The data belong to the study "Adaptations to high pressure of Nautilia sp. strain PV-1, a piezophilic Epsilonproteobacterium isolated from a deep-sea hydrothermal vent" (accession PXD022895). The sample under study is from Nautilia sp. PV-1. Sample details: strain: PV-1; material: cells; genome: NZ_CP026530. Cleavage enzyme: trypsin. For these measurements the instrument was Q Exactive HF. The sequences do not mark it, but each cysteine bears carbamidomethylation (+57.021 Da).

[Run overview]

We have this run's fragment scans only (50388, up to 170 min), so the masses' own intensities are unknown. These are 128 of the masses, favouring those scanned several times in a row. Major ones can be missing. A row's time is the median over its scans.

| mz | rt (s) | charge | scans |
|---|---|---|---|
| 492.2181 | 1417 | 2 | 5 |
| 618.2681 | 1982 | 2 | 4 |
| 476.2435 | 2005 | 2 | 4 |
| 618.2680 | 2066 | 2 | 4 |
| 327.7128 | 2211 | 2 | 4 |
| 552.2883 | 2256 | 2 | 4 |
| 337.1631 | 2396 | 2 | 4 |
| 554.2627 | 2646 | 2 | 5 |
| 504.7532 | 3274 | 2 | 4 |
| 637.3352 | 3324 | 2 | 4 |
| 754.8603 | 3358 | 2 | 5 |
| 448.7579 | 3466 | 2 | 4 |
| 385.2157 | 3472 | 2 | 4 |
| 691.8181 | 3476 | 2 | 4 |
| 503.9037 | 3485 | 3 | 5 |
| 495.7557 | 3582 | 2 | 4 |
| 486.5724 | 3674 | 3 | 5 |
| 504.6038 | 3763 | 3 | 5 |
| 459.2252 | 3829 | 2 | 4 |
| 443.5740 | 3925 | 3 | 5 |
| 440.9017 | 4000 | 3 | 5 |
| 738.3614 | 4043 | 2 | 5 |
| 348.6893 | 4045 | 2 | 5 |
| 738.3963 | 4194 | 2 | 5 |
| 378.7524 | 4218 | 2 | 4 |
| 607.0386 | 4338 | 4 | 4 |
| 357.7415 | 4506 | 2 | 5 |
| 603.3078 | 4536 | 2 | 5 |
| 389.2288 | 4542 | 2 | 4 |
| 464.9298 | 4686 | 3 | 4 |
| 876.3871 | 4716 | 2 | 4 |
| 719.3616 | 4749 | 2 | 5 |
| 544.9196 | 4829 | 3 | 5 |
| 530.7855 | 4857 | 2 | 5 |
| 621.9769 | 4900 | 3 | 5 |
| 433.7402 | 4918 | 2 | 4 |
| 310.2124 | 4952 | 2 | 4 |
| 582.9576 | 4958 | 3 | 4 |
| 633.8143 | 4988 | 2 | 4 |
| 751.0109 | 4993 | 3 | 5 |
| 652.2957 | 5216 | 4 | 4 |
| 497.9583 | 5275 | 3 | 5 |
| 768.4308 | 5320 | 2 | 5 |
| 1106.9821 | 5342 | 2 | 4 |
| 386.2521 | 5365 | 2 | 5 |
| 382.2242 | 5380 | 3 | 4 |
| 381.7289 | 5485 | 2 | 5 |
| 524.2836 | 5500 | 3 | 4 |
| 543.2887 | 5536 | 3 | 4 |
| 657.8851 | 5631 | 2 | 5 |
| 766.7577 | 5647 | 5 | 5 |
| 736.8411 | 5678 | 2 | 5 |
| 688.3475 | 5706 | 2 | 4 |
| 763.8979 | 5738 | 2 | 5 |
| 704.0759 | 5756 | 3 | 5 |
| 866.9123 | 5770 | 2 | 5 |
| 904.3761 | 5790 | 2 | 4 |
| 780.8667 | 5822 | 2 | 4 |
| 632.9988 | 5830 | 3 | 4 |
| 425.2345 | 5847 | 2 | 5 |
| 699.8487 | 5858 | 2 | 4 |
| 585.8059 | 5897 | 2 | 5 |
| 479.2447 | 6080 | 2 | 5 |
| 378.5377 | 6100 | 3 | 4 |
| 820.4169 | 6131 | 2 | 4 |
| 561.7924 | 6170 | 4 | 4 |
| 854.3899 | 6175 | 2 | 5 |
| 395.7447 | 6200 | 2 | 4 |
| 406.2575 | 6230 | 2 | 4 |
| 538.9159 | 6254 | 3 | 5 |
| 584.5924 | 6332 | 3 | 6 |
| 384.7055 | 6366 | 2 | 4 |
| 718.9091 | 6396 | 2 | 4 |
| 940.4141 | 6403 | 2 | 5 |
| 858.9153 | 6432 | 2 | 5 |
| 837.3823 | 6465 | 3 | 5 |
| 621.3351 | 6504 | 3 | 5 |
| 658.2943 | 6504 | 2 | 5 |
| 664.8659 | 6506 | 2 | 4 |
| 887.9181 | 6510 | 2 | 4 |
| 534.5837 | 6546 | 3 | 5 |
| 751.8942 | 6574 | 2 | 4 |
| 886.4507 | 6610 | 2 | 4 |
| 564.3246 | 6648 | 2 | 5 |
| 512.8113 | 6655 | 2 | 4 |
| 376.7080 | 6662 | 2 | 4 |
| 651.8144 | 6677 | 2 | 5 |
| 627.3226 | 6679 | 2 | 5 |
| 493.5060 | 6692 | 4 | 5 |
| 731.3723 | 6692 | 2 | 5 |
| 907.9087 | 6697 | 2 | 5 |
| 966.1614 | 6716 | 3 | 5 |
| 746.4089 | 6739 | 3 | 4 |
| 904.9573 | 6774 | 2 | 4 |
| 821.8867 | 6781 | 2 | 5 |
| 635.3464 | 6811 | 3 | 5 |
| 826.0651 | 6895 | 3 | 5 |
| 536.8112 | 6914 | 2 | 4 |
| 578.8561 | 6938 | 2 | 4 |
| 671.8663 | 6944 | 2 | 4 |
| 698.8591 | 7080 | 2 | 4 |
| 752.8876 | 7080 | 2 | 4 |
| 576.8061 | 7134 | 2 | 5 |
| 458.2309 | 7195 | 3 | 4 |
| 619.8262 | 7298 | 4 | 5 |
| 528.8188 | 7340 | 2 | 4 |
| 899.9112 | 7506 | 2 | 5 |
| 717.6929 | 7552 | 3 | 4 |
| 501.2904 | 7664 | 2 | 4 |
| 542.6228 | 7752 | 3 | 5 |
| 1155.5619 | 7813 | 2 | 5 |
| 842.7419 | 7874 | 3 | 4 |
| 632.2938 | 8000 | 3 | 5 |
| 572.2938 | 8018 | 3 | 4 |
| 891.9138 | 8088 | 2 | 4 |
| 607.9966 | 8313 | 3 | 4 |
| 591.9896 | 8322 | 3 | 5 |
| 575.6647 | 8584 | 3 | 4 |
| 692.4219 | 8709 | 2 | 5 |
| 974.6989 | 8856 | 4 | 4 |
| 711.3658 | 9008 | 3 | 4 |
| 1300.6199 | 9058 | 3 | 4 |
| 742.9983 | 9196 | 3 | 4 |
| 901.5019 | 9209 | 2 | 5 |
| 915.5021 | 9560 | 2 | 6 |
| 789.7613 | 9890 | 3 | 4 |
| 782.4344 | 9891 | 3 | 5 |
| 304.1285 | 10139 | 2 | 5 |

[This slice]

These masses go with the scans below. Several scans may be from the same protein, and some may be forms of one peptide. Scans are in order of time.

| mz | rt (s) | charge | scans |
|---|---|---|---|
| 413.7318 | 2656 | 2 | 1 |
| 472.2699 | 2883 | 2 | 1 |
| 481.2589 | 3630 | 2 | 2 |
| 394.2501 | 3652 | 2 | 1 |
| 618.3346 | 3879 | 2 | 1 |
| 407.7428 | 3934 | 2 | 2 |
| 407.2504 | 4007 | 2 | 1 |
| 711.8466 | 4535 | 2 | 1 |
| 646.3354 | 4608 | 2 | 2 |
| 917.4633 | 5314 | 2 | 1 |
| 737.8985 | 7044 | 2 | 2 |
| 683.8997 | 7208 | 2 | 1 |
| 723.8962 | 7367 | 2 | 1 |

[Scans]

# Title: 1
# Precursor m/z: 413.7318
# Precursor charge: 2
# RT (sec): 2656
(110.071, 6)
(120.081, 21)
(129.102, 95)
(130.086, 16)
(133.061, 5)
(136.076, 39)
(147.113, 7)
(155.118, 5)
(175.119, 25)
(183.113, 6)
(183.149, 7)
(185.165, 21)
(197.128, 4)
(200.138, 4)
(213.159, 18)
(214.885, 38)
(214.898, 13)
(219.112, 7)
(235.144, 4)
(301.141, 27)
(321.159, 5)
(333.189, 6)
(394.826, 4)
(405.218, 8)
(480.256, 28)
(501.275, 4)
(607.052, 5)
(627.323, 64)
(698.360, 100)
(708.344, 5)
Fragment matches:
y1	175.119
y3	333.189
y4	480.256
y5	627.323
y6	698.360
b2	200.138
b2-NH3	183.113
precursor-NH3^2	405.218
internal-AF	219.112
Imm-F	120.081
Candidate sequences:
1. KAFFASR [99%]
Protein: Rhodanese domain-containing protein (NAMH_1069, B9LA10, Nautilia profundicola)

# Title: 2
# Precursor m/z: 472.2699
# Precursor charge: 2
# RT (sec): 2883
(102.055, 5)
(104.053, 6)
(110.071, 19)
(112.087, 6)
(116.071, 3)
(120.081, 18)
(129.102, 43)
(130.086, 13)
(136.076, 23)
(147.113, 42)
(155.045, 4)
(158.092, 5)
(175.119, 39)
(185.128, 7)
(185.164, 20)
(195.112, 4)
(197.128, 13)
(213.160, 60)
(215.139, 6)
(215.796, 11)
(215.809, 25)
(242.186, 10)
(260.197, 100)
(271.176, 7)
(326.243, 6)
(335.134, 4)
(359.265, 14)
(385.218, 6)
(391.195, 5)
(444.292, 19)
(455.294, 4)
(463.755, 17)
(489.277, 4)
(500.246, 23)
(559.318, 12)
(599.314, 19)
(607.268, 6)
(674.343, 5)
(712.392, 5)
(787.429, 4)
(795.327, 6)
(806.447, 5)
Fragment matches:
y1	175.119
y4	444.292
y5	559.318
y6	674.343
y7	787.429
b3	385.218
b4	500.246
b5	599.314
b6	712.392
y1-NH3	158.092
precursor-NH3^2	463.755
Imm-R-NH3	112.087
Candidate sequences:
1. RIDDVIGR [99%]
Protein: Phosphoglucosamine mutase (glmM, B9L5Z7, Nautilia profundicola)

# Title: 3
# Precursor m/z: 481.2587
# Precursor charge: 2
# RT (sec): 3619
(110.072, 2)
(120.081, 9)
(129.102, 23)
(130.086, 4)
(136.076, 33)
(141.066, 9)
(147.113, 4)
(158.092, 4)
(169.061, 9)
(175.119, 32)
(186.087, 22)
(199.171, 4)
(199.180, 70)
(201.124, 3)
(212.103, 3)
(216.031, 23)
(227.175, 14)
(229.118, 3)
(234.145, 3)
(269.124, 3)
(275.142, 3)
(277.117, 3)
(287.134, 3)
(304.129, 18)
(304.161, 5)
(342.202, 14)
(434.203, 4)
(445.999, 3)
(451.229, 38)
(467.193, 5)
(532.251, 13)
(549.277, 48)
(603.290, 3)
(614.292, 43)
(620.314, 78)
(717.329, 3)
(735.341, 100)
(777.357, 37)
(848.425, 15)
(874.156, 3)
Fragment matches:
y1	175.119
y4	549.277
y4^2	275.142
y5	620.314
y6	735.341
y7	848.425
b2	227.175
b3	342.202
y1-NH3	158.092
y4-NH3	532.251
y5-NH3	603.290
y6-H2O	717.329
a2	199.180
internal-LD-CO	201.124
internal-PN	212.103
internal-LD	229.118
Imm-Y	136.076
Candidate sequences:
1. LLDAPNYR [99%]
Protein: Glyceraldehyde-3-phosphate dehydrogenase (gap, B9L8C2, Nautilia profundicola)

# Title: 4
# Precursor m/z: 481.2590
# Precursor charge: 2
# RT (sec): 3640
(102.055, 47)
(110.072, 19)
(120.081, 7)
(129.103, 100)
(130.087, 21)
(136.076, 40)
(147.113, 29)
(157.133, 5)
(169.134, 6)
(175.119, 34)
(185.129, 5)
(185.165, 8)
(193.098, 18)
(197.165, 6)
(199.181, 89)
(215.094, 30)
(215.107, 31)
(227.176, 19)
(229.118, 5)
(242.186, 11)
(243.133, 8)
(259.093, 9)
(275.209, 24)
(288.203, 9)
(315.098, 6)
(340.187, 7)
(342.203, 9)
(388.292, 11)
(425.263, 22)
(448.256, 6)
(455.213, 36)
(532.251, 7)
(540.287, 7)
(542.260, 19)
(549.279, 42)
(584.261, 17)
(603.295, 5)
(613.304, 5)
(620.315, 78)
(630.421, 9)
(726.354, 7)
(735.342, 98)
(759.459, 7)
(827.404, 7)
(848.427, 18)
The same precursor as scan 3 and at about the same time. The peaks in common include scan 3's b2, b3, y1, y4, y5, y6 and y7.
Fragment matches:
y1	175.119
y4	549.279
y5	620.315
y6	735.342
y7	848.427
b2	227.176
b3	342.203
y4-NH3	532.251
y5-NH3	603.295
a2	199.181
internal-LD	229.118
Imm-Y	136.076
Candidate sequences:
1. LLDAPNYR [99%]
Protein: Glyceraldehyde-3-phosphate dehydrogenase (gap, B9L8C2, Nautilia profundicola)

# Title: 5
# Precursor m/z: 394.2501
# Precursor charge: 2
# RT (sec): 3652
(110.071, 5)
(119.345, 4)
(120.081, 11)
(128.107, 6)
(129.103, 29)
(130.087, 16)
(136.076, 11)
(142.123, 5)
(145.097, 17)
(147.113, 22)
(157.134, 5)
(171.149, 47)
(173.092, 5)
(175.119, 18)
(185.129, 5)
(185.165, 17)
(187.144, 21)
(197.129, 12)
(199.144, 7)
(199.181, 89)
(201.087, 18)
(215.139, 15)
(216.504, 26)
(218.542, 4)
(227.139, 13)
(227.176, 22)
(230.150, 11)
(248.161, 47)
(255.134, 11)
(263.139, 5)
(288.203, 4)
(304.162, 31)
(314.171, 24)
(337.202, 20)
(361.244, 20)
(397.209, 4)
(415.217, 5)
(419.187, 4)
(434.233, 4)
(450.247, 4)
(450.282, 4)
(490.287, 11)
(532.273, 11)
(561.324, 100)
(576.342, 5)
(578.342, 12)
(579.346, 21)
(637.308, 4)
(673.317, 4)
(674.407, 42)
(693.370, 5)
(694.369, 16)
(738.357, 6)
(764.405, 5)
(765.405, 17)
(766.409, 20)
Fragment matches:
y1	147.113
y2	248.161
y3	361.244
y4	490.287
y5	561.324
y6	674.407
b2	227.176
y1-H2O	129.103
y1-NH3	130.087
y2-H2O	230.150
a2	199.181
internal-LA-CO	157.134
internal-AE-CO	173.092
internal-LA	185.129
internal-IT-CO	187.144
internal-IT-H2O	197.129
internal-AE	201.087
internal-IT	215.139
internal-LAE	314.171
internal-AEIT	415.217
Candidate sequences:
1. LLAEITK [99%]
Protein: Lipoprotein (NAMH_1484, B9L688, Nautilia profundicola)
Probably mixed in: VVITADGAFRK/3 at m/z 392.90, with b2 199.144, y3 450.282, y5 578.342, y6 693.370, y7 764.405

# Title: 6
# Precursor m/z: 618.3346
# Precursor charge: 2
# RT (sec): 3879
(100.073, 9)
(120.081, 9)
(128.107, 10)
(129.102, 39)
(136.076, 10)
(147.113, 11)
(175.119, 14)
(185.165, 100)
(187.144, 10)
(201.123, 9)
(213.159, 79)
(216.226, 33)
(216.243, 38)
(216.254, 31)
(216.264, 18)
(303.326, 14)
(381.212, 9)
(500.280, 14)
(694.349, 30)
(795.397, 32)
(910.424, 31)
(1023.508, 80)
Fragment matches:
y1	147.113
y3	381.212
y7	694.349
y8	795.397
y9	910.424
y10	1023.508
b2	213.159
y1-H2O	129.102
a2	185.165
Imm-Y	136.076
Candidate sequences:
1. IVLDTANGAAYK [99%]
Protein: Phosphoglucosamine mutase (glmM, B9L5Z7, Nautilia profundicola)

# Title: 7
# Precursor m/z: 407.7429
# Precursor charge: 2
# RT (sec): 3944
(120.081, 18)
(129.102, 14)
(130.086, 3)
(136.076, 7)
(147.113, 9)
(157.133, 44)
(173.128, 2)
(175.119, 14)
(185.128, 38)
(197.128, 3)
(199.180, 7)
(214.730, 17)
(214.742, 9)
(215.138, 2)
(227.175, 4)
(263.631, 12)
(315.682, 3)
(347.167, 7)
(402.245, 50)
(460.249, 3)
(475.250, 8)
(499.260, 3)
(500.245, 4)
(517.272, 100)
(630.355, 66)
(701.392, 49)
Fragment matches:
y1	175.119
y4	402.245
y5	517.272
y6	630.355
y6^2	315.682
y7	701.392
b2	185.128
y5-NH3	500.245
a2	157.133
Candidate sequences:
1. IAIN(+0.98)GLGR [99%]
Protein: Glyceraldehyde-3-phosphate dehydrogenase (gap, B9L8C2, Nautilia profundicola)

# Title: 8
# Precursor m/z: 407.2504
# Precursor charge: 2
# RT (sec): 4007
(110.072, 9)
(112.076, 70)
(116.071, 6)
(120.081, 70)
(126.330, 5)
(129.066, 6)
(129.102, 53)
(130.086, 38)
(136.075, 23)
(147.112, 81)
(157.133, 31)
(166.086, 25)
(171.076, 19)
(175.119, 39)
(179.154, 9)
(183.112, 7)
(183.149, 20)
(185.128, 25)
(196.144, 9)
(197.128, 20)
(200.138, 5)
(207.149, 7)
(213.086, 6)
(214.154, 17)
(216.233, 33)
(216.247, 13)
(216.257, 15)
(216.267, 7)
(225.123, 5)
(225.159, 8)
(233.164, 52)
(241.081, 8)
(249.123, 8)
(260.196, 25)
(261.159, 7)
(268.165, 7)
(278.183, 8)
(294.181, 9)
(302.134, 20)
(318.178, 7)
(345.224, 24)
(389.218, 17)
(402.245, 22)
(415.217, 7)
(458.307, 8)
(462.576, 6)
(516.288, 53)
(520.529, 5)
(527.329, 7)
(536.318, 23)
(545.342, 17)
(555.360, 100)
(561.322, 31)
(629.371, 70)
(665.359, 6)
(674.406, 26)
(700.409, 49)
Compared with scan 7, this peptide measures about 0.99 Da lighter. Recurring here: that scan's b2, y1 and y4. Moved by the same mass: that scan's y5 to 516.288, y6 to 629.371, y7 to 700.409.
Fragment matches:
y1	175.119
y3	345.224
y4	402.245
y5	516.288
y6	629.371
y7	700.409
b2	185.128
a2	157.133
Candidate sequences:
1. IAINGLGR [95%]
Protein: Glyceraldehyde-3-phosphate dehydrogenase (gap, B9L8C2, Nautilia profundicola)

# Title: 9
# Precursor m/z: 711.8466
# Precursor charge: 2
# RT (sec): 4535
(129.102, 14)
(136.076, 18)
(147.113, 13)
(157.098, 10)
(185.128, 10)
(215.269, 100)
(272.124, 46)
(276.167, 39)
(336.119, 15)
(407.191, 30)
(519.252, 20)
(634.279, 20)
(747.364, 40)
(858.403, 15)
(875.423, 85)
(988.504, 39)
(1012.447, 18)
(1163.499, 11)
Fragment matches:
y2	276.167
y4	519.252
y5	634.279
y6	747.364
y7	875.423
y8	988.504
b2	157.098
b3	272.124
y7-NH3	858.403
a2	129.102
internal-GDY	336.119
Imm-Y	136.076
Candidate sequences:
1. VGDYIQIDQDTR [99%]
Protein: Mechanosensitive ion channel family protein (NAMH_0688, B9L8Z1, Nautilia profundicola)

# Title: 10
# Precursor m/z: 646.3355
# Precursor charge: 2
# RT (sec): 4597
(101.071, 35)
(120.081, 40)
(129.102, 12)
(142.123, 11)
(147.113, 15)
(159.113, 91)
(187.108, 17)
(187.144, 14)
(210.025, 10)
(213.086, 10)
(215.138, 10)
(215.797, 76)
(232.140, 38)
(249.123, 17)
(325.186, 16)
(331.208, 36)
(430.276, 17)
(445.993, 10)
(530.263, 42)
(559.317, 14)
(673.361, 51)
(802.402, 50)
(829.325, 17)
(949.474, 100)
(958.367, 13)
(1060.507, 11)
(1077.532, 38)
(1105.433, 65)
Fragment matches:
y2	232.140
y3	331.208
y4	430.276
y5	559.317
y6	673.361
y7	802.402
y8	949.474
y9	1077.532
b2	215.138
y9-NH3	1060.507
y9-H2O^2	530.263
b3-H2O	325.186
a2	187.144
Imm-Q	101.071
Imm-F	120.081
Candidate sequences:
1. LTQFENEVVGR [99%]
Protein: Rhodanese domain-containing protein (NAMH_1069, B9LA10, Nautilia profundicola)

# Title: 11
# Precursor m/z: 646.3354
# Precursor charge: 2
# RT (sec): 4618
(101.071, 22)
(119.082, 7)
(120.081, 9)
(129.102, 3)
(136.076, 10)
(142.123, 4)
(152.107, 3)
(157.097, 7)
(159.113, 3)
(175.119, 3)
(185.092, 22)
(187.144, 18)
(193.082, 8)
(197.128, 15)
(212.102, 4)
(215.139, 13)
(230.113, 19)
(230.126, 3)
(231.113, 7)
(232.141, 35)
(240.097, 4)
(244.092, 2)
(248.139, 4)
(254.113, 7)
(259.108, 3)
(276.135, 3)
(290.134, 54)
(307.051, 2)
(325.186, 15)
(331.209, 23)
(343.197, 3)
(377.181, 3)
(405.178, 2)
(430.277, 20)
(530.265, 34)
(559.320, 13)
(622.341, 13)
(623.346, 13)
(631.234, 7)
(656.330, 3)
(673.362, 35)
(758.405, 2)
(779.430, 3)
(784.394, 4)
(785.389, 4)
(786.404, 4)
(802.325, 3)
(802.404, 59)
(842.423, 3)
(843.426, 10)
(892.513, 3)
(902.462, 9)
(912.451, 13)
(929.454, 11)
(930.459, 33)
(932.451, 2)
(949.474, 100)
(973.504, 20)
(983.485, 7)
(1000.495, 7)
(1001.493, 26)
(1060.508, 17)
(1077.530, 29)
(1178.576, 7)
Same precursor as scan 10 and at about the same time. Recurring here: that scan's y2, y3, y4, y5, y6, y7, y8 and y9.
Fragment matches:
y1	175.119
y2	232.141
y3	331.209
y4	430.277
y5	559.320
y6	673.362
y7	802.404
y8	949.474
y9	1077.530
y10	1178.576
b2	215.139
b3	343.197
y6-NH3	656.330
y7-H2O	784.394
y8-NH3	932.451
y9-NH3	1060.508
y9-H2O^2	530.265
b2-H2O	197.128
b3-H2O	325.186
a2	187.144
internal-VG-CO	129.102
internal-VG	157.097
internal-TQ-H2O	212.102
internal-TQ	230.113
internal-EN	244.092
internal-QF-CO	248.139
internal-QF	276.135
internal-TQF	377.181
internal-QFE	405.178
Imm-Q	101.071
Imm-F	120.081
Candidate sequences:
1. LTQFENEVVGR [99%]
Protein: Rhodanese domain-containing protein (NAMH_1069, B9LA10, Nautilia profundicola)

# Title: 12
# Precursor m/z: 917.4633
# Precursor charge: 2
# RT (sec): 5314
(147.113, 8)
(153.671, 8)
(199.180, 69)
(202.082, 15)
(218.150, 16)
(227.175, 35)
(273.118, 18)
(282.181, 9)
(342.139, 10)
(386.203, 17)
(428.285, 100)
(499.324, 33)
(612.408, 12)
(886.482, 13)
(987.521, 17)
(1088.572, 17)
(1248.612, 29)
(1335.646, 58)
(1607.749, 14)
Fragment matches:
y1	147.113
y2	218.150
y4	428.285
y5	499.324
y6	612.408
y8	886.482
y9	987.521
y10	1088.572
y11	1248.612
y12	1335.646
y15	1607.749
b2	227.175
a2	199.180
internal-SN	202.082
internal-SNA	273.118
internal-LAP	282.181
internal-ISNA	386.203
Candidate sequences:
1. IISNASCTTNCLAPIAK [99%]
Protein: Glyceraldehyde-3-phosphate dehydrogenase (gap, B9L8C2, Nautilia profundicola)

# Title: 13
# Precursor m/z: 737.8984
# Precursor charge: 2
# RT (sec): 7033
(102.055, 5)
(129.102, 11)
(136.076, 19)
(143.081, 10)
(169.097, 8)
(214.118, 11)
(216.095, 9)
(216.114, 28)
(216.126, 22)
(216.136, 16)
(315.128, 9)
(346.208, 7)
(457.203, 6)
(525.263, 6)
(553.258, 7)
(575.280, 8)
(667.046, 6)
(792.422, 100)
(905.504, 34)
Fragment matches:
y4	346.208
y8	792.422
y9	905.504
b2	143.081
b3	214.118
b5	457.203
y1-H2O	129.102
b6-NH3	553.258
internal-AEN	315.128
internal-PTFTGA	575.280
Imm-E	102.055
Candidate sequences:
1. AAAENIIPTFTGAAK [90%]
Protein: Glyceraldehyde-3-phosphate dehydrogenase (gap, B9L8C2, Nautilia profundicola)

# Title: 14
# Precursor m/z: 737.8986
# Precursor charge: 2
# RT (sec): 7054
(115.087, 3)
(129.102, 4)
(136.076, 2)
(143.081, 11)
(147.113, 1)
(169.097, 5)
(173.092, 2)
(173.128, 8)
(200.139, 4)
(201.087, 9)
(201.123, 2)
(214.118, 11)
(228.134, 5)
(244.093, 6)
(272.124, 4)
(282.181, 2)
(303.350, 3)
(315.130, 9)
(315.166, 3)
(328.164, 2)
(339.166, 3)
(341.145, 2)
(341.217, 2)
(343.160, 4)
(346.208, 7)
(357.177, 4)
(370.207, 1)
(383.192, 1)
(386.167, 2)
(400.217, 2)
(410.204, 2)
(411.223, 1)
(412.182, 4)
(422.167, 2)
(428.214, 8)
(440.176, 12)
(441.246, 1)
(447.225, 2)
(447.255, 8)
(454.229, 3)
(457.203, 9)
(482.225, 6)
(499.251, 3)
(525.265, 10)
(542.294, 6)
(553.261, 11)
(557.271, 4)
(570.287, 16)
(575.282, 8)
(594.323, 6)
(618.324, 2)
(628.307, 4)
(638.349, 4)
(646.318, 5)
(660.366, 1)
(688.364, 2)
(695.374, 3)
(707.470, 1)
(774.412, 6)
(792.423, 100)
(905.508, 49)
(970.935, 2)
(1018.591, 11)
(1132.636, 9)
Same precursor as scan 13 and at about the same time. Recurring here: that scan's b2, b3, b5, y4, y8 and y9.
Fragment matches:
y1	147.113
y4	346.208
y5	447.255
y6	594.323
y7	695.374
y8	792.423
y9	905.508
y10	1018.591
y11	1132.636
b2	143.081
b3	214.118
b4	343.160
b5	457.203
b6	570.287
y1-H2O	129.102
y2-H2O	200.139
y2-NH3	201.123
y8-H2O	774.412
b5-NH3	440.176
b6-NH3	553.261
a2	115.087
a4	315.166
a6	542.294
internal-AE-CO	173.092
internal-AE	201.087
internal-NI	228.134
internal-EN	244.093
internal-AAE	272.124
internal-AEN	315.130
internal-ENI-H2O	339.166
internal-NII	341.217
internal-ENI	357.177
internal-AAEN	386.167
internal-AENI	428.214
internal-PTFT	447.225
internal-PTFTGA	575.282
Candidate sequences:
1. AAAENIIPTFTGAAK [99%]
Protein: Glyceraldehyde-3-phosphate dehydrogenase (gap, B9L8C2, Nautilia profundicola)

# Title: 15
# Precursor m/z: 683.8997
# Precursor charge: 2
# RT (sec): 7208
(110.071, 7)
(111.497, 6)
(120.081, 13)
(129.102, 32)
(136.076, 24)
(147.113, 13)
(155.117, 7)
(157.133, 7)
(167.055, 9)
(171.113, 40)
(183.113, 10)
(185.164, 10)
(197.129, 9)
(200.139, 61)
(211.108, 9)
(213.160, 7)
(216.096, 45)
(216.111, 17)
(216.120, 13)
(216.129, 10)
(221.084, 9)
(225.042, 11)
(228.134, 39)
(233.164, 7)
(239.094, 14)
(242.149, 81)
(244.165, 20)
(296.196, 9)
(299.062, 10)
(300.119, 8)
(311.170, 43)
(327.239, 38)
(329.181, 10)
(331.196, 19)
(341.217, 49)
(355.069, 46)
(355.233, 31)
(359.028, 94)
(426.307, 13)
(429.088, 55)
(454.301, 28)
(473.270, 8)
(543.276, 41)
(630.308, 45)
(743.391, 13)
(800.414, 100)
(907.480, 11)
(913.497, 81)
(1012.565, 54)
Fragment matches:
y1	147.113
y2	244.165
y3	331.196
y5	543.276
y6	630.308
y7	743.391
y8	800.414
y9	913.497
y10	1012.565
b2	171.113
b3	242.149
b4	355.233
b5	454.301
y1-H2O	129.102
a4	327.239
a5	426.307
internal-IV-CO	185.164
internal-IV	213.160
internal-SPD	300.119
internal-GAIV	341.217
Candidate sequences:
1. LGAIVIGISPDSPK [99%]
Protein: Putative peroxiredoxin bcp (NAMH_1398, B9L602, Nautilia profundicola)

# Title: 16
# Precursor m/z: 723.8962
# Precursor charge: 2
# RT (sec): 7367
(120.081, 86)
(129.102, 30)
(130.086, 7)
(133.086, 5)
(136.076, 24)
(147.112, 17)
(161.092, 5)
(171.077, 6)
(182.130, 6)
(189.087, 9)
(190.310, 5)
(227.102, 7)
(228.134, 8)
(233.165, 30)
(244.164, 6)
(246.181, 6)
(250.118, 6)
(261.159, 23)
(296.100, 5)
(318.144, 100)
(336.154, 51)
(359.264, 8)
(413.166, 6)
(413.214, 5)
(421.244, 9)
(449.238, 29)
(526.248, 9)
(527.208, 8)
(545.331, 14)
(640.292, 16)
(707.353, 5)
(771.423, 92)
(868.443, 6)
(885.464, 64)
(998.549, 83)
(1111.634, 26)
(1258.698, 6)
Fragment matches:
y1	147.112
y2	246.181
y3	359.264
y5	545.331
y7	771.423
y8	885.464
y9	998.549
y10	1111.634
y11	1258.698
b2	189.087
b3	336.154
b4	449.238
y1-H2O	129.102
y1-NH3	130.086
y8-NH3	868.443
b2-H2O	171.077
b3-H2O	318.144
a2	161.092
a4	421.244
internal-PE	227.102
internal-IN	228.134
internal-FI-CO	233.165
internal-FI	261.159
internal-PEGE	413.166
internal-PEGEI	526.248
Imm-F	120.081
Candidate sequences:
1. STFIINPEGEIVK [99%]
Protein: Putative peroxiredoxin bcp (NAMH_1398, B9L602, Nautilia profundicola)

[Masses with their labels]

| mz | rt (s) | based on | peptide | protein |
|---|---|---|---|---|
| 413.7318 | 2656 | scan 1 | KAFFASR | Rhodanese domain-containing protein (B9LA10) |
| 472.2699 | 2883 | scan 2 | RIDDVIGR | glmM |
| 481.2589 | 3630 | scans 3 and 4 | LLDAPNYR | gap |
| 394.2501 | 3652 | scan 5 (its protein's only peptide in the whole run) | LLAEITK | Lipoprotein (B9L688) (rests on one peptide) |
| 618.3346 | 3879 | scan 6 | IVLDTANGAAYK | glmM |
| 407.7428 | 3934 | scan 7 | IAIN(+0.98)GLGR | gap |
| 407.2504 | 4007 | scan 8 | IAINGLGR | gap |
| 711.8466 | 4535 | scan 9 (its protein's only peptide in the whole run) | VGDYIQIDQDTR | Mechanosensitive ion channel family protein (B9L8Z1) (rests on one peptide) |
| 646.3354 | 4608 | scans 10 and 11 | LTQFENEVVGR | Rhodanese domain-containing protein (B9LA10) |
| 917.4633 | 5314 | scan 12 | IISNASCTTNCLAPIAK | gap |
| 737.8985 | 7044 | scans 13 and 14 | AAAENIIPTFTGAAK | gap |
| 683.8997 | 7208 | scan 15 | LGAIVIGISPDSPK | Putative peroxiredoxin bcp (B9L602) |
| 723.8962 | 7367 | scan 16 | STFIINPEGEIVK | Putative peroxiredoxin bcp (B9L602) |

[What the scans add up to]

- Scans 1, 10 and 11: 2 peptides of Rhodanese domain-containing protein (NAMH_1069, B9LA10, Nautilia profundicola). These scans cover residues 4-14 and 98-104 of its 137 residues.
- Scans 2 and 6: 2 peptides of Phosphoglucosamine mutase (glmM, B9L5Z7, Nautilia profundicola). These scans cover residues 146-153 and 173-184 of its 440 residues.
- Scans 3, 4, 7, 8, 12, 13 and 14: 4 peptides of Glyceraldehyde-3-phosphate dehydrogenase (gap, B9L8C2, Nautilia profundicola). These scans cover residues 4-11, 139-155, 180-187 and 194-208 of its 325 residues.
- Scans 15 and 16: 2 peptides of Putative peroxiredoxin bcp (NAMH_1398, B9L602, Nautilia profundicola). These scans cover residues 56-69 and 115-127 of its 151 residues.